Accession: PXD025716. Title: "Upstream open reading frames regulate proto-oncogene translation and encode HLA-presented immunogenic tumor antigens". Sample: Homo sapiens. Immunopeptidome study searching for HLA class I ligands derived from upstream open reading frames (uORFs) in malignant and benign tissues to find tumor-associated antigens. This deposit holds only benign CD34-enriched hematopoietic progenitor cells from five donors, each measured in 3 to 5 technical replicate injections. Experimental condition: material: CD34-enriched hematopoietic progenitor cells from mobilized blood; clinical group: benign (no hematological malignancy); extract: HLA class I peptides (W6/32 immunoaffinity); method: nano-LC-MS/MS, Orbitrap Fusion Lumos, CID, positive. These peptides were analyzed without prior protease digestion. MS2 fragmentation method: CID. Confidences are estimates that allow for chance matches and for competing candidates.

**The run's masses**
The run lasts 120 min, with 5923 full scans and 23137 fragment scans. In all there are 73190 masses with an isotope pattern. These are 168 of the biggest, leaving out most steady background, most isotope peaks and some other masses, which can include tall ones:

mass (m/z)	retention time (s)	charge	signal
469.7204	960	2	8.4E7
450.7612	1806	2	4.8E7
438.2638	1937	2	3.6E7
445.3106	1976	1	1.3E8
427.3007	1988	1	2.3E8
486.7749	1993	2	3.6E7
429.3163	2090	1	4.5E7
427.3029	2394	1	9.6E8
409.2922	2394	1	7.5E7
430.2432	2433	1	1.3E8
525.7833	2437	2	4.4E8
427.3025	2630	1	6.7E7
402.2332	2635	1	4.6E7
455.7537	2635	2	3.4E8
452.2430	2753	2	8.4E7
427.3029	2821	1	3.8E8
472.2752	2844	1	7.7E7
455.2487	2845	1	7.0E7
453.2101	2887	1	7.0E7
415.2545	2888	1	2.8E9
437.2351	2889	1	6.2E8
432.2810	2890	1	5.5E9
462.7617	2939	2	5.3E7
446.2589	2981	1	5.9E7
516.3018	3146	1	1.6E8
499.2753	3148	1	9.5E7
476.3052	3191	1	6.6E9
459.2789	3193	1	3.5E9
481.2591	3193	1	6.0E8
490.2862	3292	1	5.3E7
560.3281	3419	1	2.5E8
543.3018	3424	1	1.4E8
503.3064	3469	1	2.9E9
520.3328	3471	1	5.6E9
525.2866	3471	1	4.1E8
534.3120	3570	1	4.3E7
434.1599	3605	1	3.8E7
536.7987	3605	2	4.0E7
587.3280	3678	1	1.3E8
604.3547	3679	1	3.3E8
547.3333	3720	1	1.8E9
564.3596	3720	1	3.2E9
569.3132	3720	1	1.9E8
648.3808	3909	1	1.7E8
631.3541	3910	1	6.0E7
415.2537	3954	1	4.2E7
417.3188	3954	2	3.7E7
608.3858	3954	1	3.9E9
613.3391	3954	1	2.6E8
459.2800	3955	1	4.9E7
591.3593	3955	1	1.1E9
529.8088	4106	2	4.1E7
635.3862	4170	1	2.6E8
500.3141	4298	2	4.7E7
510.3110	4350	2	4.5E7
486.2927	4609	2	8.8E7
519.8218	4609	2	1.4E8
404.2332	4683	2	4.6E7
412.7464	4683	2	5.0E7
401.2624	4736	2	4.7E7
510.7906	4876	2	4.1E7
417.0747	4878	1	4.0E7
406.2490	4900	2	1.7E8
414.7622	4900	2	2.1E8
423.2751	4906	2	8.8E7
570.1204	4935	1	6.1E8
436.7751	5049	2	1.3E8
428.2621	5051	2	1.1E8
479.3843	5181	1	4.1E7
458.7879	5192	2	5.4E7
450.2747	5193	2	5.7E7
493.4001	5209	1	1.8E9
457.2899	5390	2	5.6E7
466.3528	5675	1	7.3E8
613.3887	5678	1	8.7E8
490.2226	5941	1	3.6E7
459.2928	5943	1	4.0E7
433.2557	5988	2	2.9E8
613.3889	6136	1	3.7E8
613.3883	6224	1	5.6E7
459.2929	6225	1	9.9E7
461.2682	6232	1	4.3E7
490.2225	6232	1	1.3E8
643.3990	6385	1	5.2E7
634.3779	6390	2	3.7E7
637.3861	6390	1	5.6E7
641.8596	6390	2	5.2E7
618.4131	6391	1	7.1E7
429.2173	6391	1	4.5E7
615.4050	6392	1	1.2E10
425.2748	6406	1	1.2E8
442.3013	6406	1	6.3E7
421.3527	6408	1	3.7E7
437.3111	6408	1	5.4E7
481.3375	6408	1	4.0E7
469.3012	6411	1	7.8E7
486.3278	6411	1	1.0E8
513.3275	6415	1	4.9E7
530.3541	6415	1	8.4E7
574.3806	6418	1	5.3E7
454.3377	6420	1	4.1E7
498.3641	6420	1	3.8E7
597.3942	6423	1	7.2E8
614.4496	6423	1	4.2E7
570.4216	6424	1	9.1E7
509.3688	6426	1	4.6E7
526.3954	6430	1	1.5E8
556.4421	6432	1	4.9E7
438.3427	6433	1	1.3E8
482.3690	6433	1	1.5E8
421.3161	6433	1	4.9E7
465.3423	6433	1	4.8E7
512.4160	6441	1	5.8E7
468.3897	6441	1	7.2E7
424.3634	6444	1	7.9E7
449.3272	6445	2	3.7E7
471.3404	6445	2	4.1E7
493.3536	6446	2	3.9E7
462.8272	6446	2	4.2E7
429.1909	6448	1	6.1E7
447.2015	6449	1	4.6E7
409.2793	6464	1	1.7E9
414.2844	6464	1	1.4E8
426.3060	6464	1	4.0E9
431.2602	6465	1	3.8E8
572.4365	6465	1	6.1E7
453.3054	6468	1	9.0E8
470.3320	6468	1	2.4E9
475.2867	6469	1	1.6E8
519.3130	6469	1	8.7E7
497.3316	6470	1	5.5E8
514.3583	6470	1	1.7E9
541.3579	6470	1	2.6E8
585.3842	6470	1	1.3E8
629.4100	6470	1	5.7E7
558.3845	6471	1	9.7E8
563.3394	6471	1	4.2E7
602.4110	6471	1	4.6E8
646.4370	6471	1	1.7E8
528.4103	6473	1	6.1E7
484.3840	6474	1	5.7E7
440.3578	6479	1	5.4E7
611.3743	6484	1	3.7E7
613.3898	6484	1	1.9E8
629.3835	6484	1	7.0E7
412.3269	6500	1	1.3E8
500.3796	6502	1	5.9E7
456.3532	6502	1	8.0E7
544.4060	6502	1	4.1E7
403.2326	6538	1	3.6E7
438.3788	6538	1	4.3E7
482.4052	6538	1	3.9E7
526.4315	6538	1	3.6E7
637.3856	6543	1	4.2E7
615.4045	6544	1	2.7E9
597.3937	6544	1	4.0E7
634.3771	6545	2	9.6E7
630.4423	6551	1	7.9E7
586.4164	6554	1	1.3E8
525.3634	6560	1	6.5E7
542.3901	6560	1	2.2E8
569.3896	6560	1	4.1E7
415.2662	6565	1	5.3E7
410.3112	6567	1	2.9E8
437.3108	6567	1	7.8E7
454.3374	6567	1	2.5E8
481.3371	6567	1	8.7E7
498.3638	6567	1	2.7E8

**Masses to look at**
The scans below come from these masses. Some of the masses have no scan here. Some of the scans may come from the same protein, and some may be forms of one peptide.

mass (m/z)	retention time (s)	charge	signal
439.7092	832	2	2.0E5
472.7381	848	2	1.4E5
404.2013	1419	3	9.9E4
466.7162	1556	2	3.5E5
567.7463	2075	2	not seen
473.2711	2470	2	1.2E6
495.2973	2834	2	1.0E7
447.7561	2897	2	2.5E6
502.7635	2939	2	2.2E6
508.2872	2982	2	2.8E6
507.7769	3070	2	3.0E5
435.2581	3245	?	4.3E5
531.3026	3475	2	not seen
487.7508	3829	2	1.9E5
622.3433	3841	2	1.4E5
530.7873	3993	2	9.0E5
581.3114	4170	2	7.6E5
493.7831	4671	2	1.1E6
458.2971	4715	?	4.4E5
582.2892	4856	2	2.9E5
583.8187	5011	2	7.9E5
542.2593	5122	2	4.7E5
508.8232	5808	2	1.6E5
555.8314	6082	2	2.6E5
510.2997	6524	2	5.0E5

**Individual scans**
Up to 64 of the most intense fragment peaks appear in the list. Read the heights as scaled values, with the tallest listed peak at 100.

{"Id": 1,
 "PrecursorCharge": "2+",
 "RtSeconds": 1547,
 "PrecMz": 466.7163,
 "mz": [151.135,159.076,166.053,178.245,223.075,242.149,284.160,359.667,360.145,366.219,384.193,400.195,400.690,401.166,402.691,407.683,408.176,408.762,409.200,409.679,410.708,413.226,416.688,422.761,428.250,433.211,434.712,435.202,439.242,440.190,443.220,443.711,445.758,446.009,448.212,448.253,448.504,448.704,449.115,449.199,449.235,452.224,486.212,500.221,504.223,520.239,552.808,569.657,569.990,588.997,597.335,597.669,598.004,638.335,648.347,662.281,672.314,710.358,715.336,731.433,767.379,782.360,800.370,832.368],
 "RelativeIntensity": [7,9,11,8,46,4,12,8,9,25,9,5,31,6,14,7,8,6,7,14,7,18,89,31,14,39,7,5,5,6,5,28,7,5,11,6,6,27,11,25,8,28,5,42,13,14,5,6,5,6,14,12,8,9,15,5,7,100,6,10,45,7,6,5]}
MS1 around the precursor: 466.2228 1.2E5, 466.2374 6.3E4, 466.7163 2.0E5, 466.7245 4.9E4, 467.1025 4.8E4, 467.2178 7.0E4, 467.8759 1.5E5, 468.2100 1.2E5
Ions assigned: y1 +M[+15.9949] (166.053) | y2 +G (223.075) | y4 +PL (433.211) | y6 +DN (662.281) | b4 (500.221) | b6 +PL (710.358) | b7 +G (767.379) | b7(2+) (384.193) | y2-64 (159.076) | y7-18 (800.370) | y7-18(2+) (400.690)
Possible sequences:
1. NRDNPLGM[+15.9949] - 99%
Protein: Ubiquitin carboxyl-terminal hydrolase 4 (USP4, Q13107)

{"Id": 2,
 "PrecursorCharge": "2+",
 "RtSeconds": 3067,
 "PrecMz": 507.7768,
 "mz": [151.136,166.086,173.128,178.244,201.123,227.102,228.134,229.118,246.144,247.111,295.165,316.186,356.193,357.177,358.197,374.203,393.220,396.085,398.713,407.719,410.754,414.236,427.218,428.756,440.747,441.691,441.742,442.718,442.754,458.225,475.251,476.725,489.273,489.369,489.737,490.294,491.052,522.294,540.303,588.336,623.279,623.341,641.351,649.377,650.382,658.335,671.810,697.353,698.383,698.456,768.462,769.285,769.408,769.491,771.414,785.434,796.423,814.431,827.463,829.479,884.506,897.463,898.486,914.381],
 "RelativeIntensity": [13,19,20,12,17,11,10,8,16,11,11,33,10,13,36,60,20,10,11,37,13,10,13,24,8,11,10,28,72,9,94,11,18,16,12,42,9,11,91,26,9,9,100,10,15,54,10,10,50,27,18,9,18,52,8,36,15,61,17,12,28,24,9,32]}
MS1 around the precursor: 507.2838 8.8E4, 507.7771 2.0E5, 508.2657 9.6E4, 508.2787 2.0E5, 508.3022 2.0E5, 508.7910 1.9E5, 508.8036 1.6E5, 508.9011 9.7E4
Ions assigned: y2 +QV (246.144) | y3 +Q (374.203) | y4 +T (475.251) | y5 +L (588.336) | y7 +PE (814.431) | b2 +TV (201.123) | b4 +PE (427.218) | b5 +L (540.303) | b6 +T (641.351) | b7 +Q (769.408) | b8 +Q (897.463) | y2-18 (228.134) | y2-17 (229.118) | y3-18 (356.193) | y3-17 (357.177) | y4-17 (458.225) | y7-18 (796.423) | b5-18 (522.294) | b6-18 (623.341) | a2 (173.128) | internal PELTQQ (697.353)
Possible sequences:
1. TVPELTQQV - 99%
Protein: Tubulin beta chain (TUBB, P07437)
Probable second peptide in the scan: VM[+15.9949]APRTVLL (2+, m/z 508.30): b2 (247.111) | y6 (698.456) | y7 (769.491) | b7 (771.414) | b8 (884.506)

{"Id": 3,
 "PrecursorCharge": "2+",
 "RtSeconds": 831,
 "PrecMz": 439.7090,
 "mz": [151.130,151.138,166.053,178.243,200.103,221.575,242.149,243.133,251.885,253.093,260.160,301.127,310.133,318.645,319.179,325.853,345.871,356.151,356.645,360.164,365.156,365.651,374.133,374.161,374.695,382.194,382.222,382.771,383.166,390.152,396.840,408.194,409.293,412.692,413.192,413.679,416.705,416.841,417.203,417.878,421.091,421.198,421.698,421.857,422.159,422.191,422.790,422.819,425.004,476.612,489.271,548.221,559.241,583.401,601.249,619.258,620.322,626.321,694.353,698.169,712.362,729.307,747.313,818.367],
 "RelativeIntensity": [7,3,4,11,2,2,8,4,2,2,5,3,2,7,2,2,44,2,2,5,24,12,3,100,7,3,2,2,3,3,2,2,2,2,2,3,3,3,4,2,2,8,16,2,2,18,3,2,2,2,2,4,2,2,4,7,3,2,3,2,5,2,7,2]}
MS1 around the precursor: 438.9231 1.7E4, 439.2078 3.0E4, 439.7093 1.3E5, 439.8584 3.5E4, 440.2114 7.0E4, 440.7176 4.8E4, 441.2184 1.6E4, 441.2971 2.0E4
Ions assigned: y2 +QL (260.160) | y5 +GTA (489.271) | y6 +H (626.321) | y7(2+) +H (382.194) | b2 +DH (253.093) | b3 +H (390.152) | b5 +GT (548.221) | b6 +A (619.258) | b6(2+) (310.133) | b7 +Q (747.313) | b7(2+) (374.161) | y2-18 (242.149) | y2-17 (243.133) | b6-18 (601.249) | b6-18(2+) (301.127) | b7-18 (729.307) | b7-18(2+) (365.156) | b7-17(2+) (365.651) | internal AQ (200.103)
Possible sequences:
1. DHHGTAQL - 99%
Protein: Integrator complex subunit 3 (INTS3, Q68E01)

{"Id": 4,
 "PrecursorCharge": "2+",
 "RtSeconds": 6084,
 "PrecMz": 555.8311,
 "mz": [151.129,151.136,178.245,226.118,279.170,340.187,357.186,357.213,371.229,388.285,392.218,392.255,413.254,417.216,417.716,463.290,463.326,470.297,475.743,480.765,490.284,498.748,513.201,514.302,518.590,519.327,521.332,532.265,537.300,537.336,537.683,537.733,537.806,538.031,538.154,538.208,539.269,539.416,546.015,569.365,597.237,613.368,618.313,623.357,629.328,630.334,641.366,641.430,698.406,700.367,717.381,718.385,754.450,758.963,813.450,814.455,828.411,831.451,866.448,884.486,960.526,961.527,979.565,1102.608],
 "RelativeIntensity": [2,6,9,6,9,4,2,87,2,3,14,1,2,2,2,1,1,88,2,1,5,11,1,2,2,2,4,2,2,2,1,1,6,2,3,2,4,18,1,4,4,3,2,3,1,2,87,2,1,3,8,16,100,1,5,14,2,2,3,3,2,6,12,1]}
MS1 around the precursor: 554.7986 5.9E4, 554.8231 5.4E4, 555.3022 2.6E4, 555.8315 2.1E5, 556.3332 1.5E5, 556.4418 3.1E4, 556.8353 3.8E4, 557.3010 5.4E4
Ions assigned: y3 +PQL (357.213) | y4 +L (470.297) | y5 +V (569.365) | y6 +E (698.406) | y7 +W (884.486) | b3 +LLW (413.254) | b5 +EV (641.366) | b6 +L (754.450) | b8 +PQ (979.565) | y3-17 (340.187) | b5-18 (623.357) | a5 (613.368) | internal PQ (226.118)
Possible sequences:
1. LLWEVLPQL - 99%
Protein: Ras/Rap GTPase-activating protein SynGAP (SYNGAP1, Q96PV0)

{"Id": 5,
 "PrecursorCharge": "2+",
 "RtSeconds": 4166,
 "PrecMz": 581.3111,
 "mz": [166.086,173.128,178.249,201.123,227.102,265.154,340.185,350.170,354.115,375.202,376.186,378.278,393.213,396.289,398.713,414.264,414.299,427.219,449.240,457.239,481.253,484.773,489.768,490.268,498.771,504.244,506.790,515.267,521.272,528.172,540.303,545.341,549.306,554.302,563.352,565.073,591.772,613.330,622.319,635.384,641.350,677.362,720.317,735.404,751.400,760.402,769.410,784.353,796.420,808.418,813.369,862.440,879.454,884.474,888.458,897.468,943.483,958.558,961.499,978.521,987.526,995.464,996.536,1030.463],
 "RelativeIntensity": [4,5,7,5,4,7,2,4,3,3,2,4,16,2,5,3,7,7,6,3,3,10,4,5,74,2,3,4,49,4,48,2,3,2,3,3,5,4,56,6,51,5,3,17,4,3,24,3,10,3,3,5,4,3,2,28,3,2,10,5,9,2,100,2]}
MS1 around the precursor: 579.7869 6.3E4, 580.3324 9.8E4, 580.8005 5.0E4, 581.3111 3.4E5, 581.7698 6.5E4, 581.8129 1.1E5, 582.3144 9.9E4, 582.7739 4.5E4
Against scan 2, the neutral mass is about 147.07 Da heavier. Recurring here: that scan's b2, b4, b5, b6, b7 and b8. Shifted by that mass: that scan's y2 to 393.213 (y3 here), y3 to 521.272 (y4 here), y4 to 622.319 (y5 here), y5 to 735.404 (y6 here), y7 to 961.499 (y8 here).
Ions assigned: y1 +F (166.086) | y2 +V (265.154) | y3 +Q (393.213) | y4 +Q (521.272) | y5 +T (622.319) | y6 +L (735.404) | y8 +PE (961.499) | b2 +TV (201.123) | b4 +PE (427.219) | b5 +L (540.303) | b6 +T (641.350) | b7 +Q (769.410) | b8 +Q (897.468) | b9 +V (996.536) | y3-18 (375.202) | y3-17 (376.186) | y4-17 (504.244) | y8-18 (943.483) | b7-18 (751.400) | b8-18 (879.454) | b9-18 (978.521) | a2 (173.128) | internal PE (227.102) | internal PEL (340.185) | internal TQQV (457.239)
Possible sequences:
1. TVPELTQQVF - 99%
Protein: Tubulin beta chain (TUBB, P07437)
Probable second peptide in the scan: SLVGQQFGAVGV (2+, m/z 581.32): y6 (549.306) | b6 (613.330) | y7 (677.362) | b7 (760.402) | y9 (862.440) | b9 (888.458) | b10 (987.526)

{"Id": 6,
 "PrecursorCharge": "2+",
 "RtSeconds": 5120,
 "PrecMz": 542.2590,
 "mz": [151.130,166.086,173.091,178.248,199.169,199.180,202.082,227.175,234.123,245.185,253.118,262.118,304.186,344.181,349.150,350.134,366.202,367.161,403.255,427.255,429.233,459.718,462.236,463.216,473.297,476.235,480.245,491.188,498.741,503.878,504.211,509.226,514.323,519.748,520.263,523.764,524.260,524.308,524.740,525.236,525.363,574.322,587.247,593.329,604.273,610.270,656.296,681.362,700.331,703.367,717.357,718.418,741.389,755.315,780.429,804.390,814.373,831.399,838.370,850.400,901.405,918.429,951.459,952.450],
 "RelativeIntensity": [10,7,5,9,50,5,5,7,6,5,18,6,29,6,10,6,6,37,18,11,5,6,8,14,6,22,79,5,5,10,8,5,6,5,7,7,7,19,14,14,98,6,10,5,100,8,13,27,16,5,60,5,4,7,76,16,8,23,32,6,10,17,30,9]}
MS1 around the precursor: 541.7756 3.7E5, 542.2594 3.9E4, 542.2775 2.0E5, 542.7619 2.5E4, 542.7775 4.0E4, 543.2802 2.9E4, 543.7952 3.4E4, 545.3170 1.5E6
Ions assigned: y1 +F (166.086) | y2 +S (253.118) | y3 +N (367.161) | y4 +L (480.245) | y5 +I (593.329) | b2 +NF (262.118) | b4 +DN (491.188) | b5 +I (604.273) | b6 +L (717.357) | b7 +N (831.399) | b8 +S (918.429) | y3-17 (350.134) | y4-18 (462.236) | y4-17 (463.216) | y7-18 (804.390) | y8-18 (951.459) | b5-17 (587.247) | b6-17 (700.331) | b7-17 (814.373) | b8-17 (901.405) | a2 (234.123) | a3 (349.150) | internal NS (202.082)
Possible sequences:
1. NFDNILNSF - 99%
Protein: Two pore channel protein 1 (TPCN1, Q9ULQ1)
Probable second peptide in the scan: ILAEFEM[+15.9949]TL (2+, m/z 541.78): b2 (227.175) | b4 (427.255) | y4 (509.226) | b5 (574.322) | y5 (656.296) | b6 (703.367) | b7 (850.400)

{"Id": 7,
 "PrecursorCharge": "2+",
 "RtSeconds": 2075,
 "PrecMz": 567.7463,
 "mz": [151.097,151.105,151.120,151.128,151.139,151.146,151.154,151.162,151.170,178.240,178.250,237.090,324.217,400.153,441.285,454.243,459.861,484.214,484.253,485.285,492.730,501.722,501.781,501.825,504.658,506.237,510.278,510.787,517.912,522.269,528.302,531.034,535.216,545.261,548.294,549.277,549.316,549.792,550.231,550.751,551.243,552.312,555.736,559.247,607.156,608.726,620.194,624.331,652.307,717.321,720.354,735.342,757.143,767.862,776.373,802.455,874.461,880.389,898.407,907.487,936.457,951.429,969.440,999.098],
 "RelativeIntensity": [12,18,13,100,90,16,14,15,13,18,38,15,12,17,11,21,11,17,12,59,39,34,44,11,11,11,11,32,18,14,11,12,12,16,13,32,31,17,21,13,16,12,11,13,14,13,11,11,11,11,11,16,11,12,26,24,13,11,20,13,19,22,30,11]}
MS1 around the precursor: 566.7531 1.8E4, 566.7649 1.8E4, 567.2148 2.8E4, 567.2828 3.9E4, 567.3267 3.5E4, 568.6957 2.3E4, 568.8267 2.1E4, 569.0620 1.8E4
Ions assigned: y2 +AM[+15.9949] (237.090) | y3 +Y (400.153) | b6 (735.342) | b7 +Y (898.407) | b8 +A (969.440) | b7-18 (880.389) | b8-18 (951.429)
Possible sequences:
1. ERTSFNYAM[+15.9949] - 35%
2. something unlisted - 65%
Protein: NAD(P)H dehydrogenase [quinone] 1 (NQO1, P15559), if the peptide is right

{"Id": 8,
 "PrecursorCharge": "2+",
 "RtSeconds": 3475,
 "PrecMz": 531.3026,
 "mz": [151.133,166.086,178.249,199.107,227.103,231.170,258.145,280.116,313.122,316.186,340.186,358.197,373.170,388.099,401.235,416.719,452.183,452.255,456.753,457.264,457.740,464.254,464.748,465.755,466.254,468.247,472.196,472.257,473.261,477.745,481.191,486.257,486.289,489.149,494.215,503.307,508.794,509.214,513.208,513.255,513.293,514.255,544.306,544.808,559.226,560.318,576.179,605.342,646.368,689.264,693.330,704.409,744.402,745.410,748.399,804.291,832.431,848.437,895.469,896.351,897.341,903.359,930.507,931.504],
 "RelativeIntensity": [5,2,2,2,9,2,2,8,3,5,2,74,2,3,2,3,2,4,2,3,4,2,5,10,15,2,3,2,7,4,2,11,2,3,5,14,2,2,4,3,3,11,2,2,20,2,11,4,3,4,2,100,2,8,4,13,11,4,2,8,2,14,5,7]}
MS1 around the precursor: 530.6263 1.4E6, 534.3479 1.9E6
Ions assigned: y3 +PEL (358.197) | y4 +V (457.264) | b5 (605.342) | b6 +V (704.409) | b7(2+) +P (401.235) | b8 +E (930.507) | b8(2+) (465.755) | y3-18 (340.186) | b8-18(2+) (456.753) | internal PE-28 (199.107) | internal PE (227.103)
Possible sequences:
1. YRALTVPEL - 99%
Protein: Tubulin beta chain (TUBB, P07437) (or a close relative)

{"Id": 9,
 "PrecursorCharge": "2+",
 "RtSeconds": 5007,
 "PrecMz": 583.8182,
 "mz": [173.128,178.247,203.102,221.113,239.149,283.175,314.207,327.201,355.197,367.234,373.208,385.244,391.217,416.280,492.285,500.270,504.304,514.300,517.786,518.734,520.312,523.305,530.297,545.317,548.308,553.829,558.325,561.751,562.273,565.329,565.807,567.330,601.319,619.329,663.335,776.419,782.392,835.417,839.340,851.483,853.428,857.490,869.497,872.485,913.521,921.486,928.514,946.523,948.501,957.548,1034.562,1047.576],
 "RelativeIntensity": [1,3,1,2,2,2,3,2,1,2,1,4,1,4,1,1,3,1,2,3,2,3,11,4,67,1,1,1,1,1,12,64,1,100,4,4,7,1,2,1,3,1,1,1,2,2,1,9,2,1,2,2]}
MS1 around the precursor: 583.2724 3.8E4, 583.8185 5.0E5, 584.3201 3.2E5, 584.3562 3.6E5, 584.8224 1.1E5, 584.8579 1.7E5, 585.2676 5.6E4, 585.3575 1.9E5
Ions assigned: y2 +TT (221.113) | y4 +GL (391.217) | y5 +L (504.304) | y6 +D (619.329) | y7 +Y (782.392) | y8 +A (853.428) | b3 +SLL (314.207) | b4 +A (385.244) | b5 +Y (548.308) | b6 +D (663.335) | b7 +L (776.419) | b9 +GL (946.523) | b10 +T (1047.576) | y2-18 (203.102) | y4-18 (373.208) | y6-18 (601.319) | y8-18 (835.417) | y9-18 (948.501) | b4-18 (367.234) | b5-18 (530.297) | b9-18 (928.514) | a2 (173.128) | a5 (520.312)
Possible sequences:
1. SLLAYDLGLTT - 99%
Protein: Myeloid cell nuclear differentiation antigen (MNDA, P41218)

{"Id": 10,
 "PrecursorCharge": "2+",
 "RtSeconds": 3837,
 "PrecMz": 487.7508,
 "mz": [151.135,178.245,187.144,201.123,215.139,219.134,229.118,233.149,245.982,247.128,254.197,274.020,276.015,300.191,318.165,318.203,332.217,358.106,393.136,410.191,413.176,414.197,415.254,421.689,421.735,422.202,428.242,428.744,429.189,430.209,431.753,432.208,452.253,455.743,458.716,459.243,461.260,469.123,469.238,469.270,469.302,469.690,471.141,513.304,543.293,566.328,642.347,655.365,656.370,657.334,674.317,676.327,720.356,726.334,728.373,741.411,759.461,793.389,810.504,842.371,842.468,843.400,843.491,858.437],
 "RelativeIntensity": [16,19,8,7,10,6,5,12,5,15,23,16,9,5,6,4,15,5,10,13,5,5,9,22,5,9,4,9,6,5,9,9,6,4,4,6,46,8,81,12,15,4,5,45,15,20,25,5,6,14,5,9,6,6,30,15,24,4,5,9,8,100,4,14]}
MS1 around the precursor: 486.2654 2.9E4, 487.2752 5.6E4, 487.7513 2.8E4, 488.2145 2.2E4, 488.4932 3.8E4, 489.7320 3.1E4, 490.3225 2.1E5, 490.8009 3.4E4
Ions assigned: y2 +DL (247.128) | y3 +A (318.165) | y4 +N (432.208) | b4 (430.209) | b5 +L (543.293) | b6 +N (657.334) | b7 +A (728.373) | b8 +D (843.400) | y2-18 (229.118) | y4-18 (414.197) | b4-17 (413.176)
Possible sequences:
1. FPGQLNADL - 99%
Protein: Tubulin beta chain (TUBB, P07437) (or a close relative)
Probable second peptide in the scan: VLSNVEVTL (2+, m/z 487.28): y2 (233.149) | b3 (300.191) | y3 (332.217) | y4 (461.260) | b5 (513.304) | b6 (642.347) | b7 (741.411)

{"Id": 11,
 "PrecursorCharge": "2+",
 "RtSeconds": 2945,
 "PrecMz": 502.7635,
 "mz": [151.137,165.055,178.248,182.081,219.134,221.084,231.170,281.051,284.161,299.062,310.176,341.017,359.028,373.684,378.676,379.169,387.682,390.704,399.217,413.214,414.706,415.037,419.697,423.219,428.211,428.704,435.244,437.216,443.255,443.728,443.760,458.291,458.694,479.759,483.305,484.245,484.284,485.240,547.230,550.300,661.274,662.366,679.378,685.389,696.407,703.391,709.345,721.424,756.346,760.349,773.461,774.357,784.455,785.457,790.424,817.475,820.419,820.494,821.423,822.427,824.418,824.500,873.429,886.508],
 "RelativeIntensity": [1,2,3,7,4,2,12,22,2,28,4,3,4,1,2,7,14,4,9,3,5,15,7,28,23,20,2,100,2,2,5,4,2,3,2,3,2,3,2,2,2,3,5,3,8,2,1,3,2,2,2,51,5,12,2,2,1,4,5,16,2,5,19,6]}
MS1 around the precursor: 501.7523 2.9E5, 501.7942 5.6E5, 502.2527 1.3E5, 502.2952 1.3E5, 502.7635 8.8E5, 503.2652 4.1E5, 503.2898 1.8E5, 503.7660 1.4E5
Ions assigned: y2 +VL (231.170) | b5 (547.230) | b6 +N (661.274) | b7 +I (774.357) | b7(2+) (387.682) | b8 +V (873.429) | b8(2+) (437.216) | b7-18 (756.346) | b7-18(2+) (378.676) | b7-17(2+) (379.169) | b8-18(2+) (428.211) | b8-17(2+) (428.704)
Possible sequences:
1. SRDGMNIVL - 99%
Protein: Integrator complex subunit 3 (INTS3, Q68E01)
Probable second peptide in the scan: NAVNLAIKY (2+, m/z 503.29): y1 (182.081) | y2 (310.176) | b7 (696.407) | y6 (721.424) | y7 (820.494) | b8 (824.500)

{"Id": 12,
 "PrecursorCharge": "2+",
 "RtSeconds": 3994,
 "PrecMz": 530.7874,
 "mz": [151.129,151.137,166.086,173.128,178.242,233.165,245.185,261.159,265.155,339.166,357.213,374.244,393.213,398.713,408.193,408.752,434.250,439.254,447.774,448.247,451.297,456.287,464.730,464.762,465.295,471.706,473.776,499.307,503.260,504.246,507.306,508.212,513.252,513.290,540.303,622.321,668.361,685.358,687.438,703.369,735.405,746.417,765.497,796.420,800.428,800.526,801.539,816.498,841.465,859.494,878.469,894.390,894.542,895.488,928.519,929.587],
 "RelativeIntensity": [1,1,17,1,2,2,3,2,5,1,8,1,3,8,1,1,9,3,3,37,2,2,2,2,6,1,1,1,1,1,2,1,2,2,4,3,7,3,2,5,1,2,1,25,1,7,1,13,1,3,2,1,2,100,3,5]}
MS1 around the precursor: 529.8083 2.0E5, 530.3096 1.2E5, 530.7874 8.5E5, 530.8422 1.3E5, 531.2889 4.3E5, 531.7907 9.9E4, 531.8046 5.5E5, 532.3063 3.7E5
Against scan 5, the neutral mass is about 101.05 Da lighter. Shared peaks include scan 5's y1, y2, y3, y5 and y6. Moved by the same mass: scan 5's b5 to 439.254 (b4 here), b6 to 540.303 (b5 here), b7 to 668.361 (b6 here), b8 to 796.420 (b7 here), b9 to 895.488 (b8 here).
Ions assigned: y1 +F (166.086) | y2 +V (265.155) | y3 +Q (393.213) | y5 +TQ (622.321) | y6 +L (735.405) | b4 (439.254) | b5 +T (540.303) | b6 +Q (668.361) | b7 +Q (796.420) | b8 +V (895.488) | y4-18 (503.260) | y4-17 (504.246) | b8-17 (878.469)
Possible sequences:
1. VPELTQQVF - 99%
Protein: Tubulin beta chain (TUBB, P07437)

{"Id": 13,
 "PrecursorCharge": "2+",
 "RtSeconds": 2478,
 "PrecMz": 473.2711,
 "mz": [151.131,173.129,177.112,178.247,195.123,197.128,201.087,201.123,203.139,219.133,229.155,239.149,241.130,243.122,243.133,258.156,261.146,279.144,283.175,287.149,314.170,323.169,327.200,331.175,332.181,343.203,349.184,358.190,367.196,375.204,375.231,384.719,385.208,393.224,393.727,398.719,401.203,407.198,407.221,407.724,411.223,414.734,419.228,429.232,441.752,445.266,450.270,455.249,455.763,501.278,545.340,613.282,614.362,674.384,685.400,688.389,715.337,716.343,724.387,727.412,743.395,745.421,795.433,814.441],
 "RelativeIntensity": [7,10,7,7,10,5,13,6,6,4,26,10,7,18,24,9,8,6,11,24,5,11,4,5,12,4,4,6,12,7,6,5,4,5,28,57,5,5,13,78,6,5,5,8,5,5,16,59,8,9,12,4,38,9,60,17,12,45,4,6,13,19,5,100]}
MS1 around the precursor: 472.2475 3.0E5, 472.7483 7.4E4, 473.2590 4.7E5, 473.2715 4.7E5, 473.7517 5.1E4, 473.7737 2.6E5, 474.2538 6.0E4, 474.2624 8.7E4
Ions assigned: y2 +EL (261.146) | y3 +A (332.181) | y4 +I (445.266) | y7 +VGS (688.389) | b2 +TR (258.156) | b5 +VGS (501.278) | b6 +I (614.362) | b7 +A (685.400) | b7(2+) (343.203) | b8 +E (814.441) | b8(2+) (407.724) | y2-18 (243.133) | y3-18 (314.170) | b2-17 (241.130) | b8-18(2+) (398.719) | internal SI-28 (173.129) | internal AE (201.087) | internal SI (201.123) | internal SIAE (401.203)
Possible sequences:
1. TRVGSIAEL - 99%
Protein: Ankyrin repeat- and BTB/POZ domain-containing protein 3 (ABTB3, A6QL63)

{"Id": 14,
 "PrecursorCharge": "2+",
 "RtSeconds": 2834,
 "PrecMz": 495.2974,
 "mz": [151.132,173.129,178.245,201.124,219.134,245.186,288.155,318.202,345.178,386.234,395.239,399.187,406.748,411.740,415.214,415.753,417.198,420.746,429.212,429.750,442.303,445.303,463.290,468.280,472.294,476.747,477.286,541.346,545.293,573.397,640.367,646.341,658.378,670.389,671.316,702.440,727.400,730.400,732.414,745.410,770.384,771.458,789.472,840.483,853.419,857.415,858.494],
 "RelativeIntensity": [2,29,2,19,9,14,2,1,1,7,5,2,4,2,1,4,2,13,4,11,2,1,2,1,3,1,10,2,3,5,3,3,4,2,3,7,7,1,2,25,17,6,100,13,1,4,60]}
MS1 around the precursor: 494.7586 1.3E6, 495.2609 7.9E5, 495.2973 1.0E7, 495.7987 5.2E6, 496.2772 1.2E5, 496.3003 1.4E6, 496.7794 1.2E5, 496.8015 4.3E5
Ions assigned: y2 +LL (245.186) | y4 +TV (445.303) | y5 +K (573.397) | y6 +E (702.440) | y7 +S (789.472) | y7(2+) (395.239) | b2 +SL (201.124) | b3 +S (288.155) | b4 +E (417.198) | b5 +K (545.293) | b6 +T (646.341) | b7 +V (745.410) | b8 +L (858.494) | b8(2+) (429.750) | y7-18 (771.458) | y7-18(2+) (386.234) | b4-18 (399.187) | b7-18 (727.400) | b8-18 (840.483) | b8-18(2+) (420.746) | a2 (173.129) | internal SEK (345.178) | internal KTVL (442.303)
Possible sequences:
1. SLSEKTVLL - 99%
Protein: CD59 glycoprotein (CD59, P13987)

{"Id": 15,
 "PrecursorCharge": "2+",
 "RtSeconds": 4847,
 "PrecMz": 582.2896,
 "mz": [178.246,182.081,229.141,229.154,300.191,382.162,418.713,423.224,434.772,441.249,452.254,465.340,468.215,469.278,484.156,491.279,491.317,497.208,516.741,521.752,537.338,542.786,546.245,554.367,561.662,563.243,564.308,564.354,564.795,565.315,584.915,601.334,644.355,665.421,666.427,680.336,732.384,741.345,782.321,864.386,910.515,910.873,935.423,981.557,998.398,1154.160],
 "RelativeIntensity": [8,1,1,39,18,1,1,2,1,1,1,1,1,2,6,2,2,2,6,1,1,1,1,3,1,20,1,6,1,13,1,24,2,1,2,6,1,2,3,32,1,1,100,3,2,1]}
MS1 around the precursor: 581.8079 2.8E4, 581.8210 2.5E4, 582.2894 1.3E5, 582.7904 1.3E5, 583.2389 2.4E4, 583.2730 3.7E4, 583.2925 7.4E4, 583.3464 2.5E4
Ions assigned: y2 +PL (229.154) | y3 +A (300.191) | y6 +PGF (601.334) | b4 (563.243) | b7 +PGF (864.386) | b8 +A (935.423) | b8(2+) (468.215) | b9(2+) +P (516.741)
Possible sequences:
1. HFFMPGFAPL - 99%
Protein: Tubulin beta chain (TUBB, P07437) (or a close relative)

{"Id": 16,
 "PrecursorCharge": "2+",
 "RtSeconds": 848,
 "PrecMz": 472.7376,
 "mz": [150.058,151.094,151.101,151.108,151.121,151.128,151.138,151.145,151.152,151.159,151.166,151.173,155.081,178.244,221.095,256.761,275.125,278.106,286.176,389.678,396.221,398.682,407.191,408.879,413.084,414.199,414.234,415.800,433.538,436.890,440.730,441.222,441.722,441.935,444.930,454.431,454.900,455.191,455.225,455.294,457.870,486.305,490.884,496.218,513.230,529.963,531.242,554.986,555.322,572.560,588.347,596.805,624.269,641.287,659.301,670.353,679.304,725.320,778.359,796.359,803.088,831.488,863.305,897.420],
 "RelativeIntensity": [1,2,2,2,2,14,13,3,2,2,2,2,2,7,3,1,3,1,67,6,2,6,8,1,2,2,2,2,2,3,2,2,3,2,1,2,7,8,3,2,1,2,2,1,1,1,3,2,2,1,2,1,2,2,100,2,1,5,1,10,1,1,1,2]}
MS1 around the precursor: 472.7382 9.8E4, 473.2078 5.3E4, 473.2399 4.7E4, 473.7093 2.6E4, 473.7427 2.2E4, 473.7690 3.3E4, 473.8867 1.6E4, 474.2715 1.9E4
Ions assigned: y3 +PGL (286.176) | y4 +Q (414.234) | y7 +GQA (670.353) | b2 +HH (275.125) | b5 +GQA (531.242) | b6 +Q (659.301) | b8(2+) +PG (407.191) | y4-18 (396.221) | b5-18 (513.230) | b6-18 (641.287) | internal PG (155.081)
Possible sequences:
1. HHGQAQPGL - 95%
Protein: Constitutive coactivator of PPAR-gamma-like protein 2 (FAM120C, Q9NX05)

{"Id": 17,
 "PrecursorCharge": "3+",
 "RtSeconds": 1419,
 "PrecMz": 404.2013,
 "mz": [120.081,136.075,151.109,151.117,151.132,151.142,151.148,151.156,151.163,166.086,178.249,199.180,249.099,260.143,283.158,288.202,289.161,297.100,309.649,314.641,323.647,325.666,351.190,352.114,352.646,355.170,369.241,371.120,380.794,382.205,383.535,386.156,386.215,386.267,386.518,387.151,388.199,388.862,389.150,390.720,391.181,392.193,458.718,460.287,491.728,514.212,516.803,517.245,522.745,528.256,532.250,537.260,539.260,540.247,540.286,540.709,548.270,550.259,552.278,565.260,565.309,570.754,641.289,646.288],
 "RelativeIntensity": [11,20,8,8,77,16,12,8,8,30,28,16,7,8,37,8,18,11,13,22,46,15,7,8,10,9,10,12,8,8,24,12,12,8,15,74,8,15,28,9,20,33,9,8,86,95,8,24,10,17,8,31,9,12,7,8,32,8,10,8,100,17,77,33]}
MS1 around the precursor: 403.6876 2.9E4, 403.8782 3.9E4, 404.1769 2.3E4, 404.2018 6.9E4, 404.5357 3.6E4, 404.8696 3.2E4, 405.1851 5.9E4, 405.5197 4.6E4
Ions assigned: y2 +RI (288.202) | y4 +YN (565.309) | y4(2+) (283.158) | b2 +KM (260.143) | b3 +Q (388.199) | b4 +E (517.245) | b5 +E (646.288) | b5(2+) (323.647) | b8(2+) +YNR (540.247) | b5-18(2+) (314.641) | internal QEE (387.151) | internal MQE (389.150) | Imm-Y (136.075)
Possible sequences:
1. KMQEEYNRI - 99%
Protein: Myeloid cell nuclear differentiation antigen (MNDA, P41218)

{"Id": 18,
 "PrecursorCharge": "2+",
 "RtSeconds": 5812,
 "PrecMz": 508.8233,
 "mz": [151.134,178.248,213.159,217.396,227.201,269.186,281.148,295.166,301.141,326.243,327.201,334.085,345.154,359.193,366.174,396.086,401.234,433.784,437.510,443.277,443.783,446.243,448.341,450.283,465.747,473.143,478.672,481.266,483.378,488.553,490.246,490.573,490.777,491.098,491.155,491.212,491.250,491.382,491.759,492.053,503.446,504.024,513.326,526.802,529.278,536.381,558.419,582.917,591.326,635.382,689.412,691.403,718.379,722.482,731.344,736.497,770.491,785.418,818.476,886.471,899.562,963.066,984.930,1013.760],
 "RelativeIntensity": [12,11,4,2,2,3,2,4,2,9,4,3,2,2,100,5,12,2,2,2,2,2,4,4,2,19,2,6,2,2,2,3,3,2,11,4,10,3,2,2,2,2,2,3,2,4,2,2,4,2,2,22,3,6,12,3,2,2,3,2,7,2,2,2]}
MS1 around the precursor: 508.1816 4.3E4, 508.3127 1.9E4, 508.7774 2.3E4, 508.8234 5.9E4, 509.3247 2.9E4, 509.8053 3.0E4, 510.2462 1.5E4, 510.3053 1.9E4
Ions assigned: y2 +YV (281.148) | y4 +SL (481.266) | y6 +PI (691.403) | b2 +VL (213.159) | b3 +I (326.243) | b5 +PI (536.381) | b7 +SL (736.497) | b8 +Y (899.562)
Possible sequences:
1. VLIPISLYV - 99%
Protein: Phospholipid-transporting ATPase VA (ATP10A, O60312) (or a close relative)

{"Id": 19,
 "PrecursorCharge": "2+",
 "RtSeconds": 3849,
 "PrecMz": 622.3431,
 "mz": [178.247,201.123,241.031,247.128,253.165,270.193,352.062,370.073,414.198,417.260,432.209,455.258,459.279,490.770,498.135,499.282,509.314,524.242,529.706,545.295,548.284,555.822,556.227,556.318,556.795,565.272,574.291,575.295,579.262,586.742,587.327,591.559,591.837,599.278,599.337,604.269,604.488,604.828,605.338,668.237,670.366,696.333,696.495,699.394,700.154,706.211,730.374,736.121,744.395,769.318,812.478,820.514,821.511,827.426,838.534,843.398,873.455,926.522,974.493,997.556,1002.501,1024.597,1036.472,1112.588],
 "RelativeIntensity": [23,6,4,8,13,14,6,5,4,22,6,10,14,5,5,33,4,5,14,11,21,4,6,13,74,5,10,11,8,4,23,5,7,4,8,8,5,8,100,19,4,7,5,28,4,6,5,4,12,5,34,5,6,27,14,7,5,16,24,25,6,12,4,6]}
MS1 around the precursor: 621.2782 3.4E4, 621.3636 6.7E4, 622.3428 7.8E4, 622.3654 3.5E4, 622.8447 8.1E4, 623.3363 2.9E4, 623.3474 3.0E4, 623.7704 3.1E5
Against scan 10, the neutral mass is about 269.18 Da heavier. Shared peaks include that scan's y2 and y4. Moved by the same mass: scan 10's b4 to 699.394 (b6 here), b5 to 812.478 (b7 here), b6 to 926.522 (b8 here), b7 to 997.556 (b9 here), b8 to 1112.588 (b10 here).
Ions assigned: y2 +DL (247.128) | y4 +NA (432.209) | y5 +L (545.295) | y7 +GQ (730.374) | y8 +P (827.426) | y9 +F (974.493) | b2 +LR (270.193) | b3 +F (417.260) | b6 +PGQ (699.394) | b7 +L (812.478) | b8 +N (926.522) | b9 +A (997.556) | b9(2+) (499.282) | b10 +D (1112.588) | b10(2+) (556.795) | y4-18 (414.198) | b2-17 (253.165) | b9-17(2+) (490.770) | b10-17(2+) (548.284)
Possible sequences:
1. LRFPGQLNADL - 99%
Protein: Tubulin beta chain (TUBB, P07437) (or a close relative)

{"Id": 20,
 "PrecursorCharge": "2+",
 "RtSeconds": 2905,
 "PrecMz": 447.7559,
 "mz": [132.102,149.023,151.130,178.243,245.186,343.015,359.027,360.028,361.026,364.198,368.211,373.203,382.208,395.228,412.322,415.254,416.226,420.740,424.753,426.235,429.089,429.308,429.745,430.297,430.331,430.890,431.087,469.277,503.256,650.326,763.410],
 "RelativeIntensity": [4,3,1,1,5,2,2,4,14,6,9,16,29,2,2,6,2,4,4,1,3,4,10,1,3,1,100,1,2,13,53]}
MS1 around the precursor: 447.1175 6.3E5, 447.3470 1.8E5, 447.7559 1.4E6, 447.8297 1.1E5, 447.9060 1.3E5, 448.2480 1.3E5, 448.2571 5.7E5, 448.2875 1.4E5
Ions assigned: y1 +L (132.102) | y2 +L (245.186) | b4 (416.226) | b5 +S (503.256) | b6 +F (650.326) | b7 +L (763.410) | b7(2+) (382.208) | b7-18(2+) (373.203)
Possible sequences:
1. SRATSFLL - 99%
Protein: Dolichyl-diphosphooligosaccharide--protein glycosyltransferase subunit 1 (RPN1, P04843)

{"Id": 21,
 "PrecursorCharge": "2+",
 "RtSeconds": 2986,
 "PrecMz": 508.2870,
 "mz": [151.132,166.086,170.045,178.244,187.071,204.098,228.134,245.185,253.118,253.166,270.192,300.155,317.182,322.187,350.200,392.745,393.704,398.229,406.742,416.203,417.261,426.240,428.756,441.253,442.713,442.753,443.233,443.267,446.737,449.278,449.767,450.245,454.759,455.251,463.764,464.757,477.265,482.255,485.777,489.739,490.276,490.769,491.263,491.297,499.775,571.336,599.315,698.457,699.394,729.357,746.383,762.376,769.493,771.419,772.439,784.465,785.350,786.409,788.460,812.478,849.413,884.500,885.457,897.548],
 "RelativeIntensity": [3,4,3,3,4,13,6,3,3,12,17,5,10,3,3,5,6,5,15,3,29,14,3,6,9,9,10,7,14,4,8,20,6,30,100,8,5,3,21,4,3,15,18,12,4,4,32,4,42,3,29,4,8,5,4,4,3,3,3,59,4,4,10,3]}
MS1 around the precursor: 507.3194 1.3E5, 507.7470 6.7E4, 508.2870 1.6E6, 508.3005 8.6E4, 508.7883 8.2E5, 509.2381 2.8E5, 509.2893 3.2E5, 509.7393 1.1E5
Against scan 19, the neutral mass is about 228.11 Da lighter. Recurring here: scan 19's b2, b3, b6 and b7. Moved by the same mass: that scan's y4 to 204.098 (y2 here), y5 to 317.182 (y3 here), y8 to 599.315 (y6 here), y9 to 746.383 (y7 here).
Ions assigned: y2 +NA (204.098) | y3 +L (317.182) | y6 +PGQ (599.315) | y7 +F (746.383) | b2 +LR (270.192) | b3 +F (417.261) | b5 +PG (571.336) | b6 +Q (699.394) | b6(2+) (350.200) | b7 +L (812.478) | b7(2+) (406.742) | b8(2+) +N (463.764) | y2-17 (187.071) | y3-17 (300.155) | y7-17 (729.357) | y8-17 (885.457) | y8-17(2+) (443.233) | b2-17 (253.166) | b7-17(2+) (398.229) | b8-18(2+) (454.759) | b8-17(2+) (455.251) | precursor-17(2+) (499.775) | internal LN (228.134)
Possible sequences:
1. LRFPGQLNA - 99%
Protein: Tubulin beta chain (TUBB, P07437) (or a close relative)
Probable second peptide in the scan: VM[+15.9949]APRTVLL (2+, m/z 508.30): y2 (245.185) | y6 (698.457) | y7 (769.493) | b7 (771.419) | b8 (884.500)

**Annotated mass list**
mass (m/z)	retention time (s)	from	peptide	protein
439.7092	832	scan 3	DHHGTAQL	INTS3
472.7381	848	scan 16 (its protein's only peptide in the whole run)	HHGQAQPGL	FAM120C (rests on one peptide)
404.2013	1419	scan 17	KMQEEYNRI	MNDA
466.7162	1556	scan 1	NRDNPLGM[+15.9949]	USP4
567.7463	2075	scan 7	ERTSFNYAM[+15.9949] (only a guess)	NQO1, if the peptide is right
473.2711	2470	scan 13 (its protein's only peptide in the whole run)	TRVGSIAEL	ABTB3 (rests on one peptide)
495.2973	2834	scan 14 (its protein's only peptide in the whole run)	SLSEKTVLL	CD59 (rests on one peptide)
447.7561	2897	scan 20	SRATSFLL	RPN1
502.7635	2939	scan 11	SRDGMNIVL	INTS3
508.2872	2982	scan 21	LRFPGQLNA	TUBB (or a close relative)
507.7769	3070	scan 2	TVPELTQQV	TUBB
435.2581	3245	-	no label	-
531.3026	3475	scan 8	YRALTVPEL	TUBB (or a close relative)
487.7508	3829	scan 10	FPGQLNADL	TUBB (or a close relative)
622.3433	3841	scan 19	LRFPGQLNADL	TUBB (or a close relative)
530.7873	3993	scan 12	VPELTQQVF	TUBB
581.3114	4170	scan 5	TVPELTQQVF	TUBB
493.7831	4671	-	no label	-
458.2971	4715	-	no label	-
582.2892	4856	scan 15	HFFMPGFAPL	TUBB (or a close relative)
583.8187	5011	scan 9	SLLAYDLGLTT	MNDA
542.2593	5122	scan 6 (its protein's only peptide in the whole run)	NFDNILNSF	TPCN1 (rests on one peptide)
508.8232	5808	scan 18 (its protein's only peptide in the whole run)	VLIPISLYV	ATP10A (or a close relative) (rests on one peptide)
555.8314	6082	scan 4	LLWEVLPQL	SYNGAP1
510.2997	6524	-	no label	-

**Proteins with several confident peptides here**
- Scans 2, 5, 8, 10, 12, 15, 19 and 21: 8 peptides of Tubulin beta chain (TUBB, P07437). These scans cover residues 240-250, 264-273 and 281-294 of its 444 residues. 5 of the peptides could also come from a close relative.
- Scans 3 and 11: 2 peptides of Integrator complex subunit 3 (INTS3, Q68E01). These scans cover residues 115-123 and 219-226 of its 1043 residues.
- Scans 9 and 17: 2 peptides of Myeloid cell nuclear differentiation antigen (MNDA, P41218). These scans cover residues 27-46 of its 407 residues.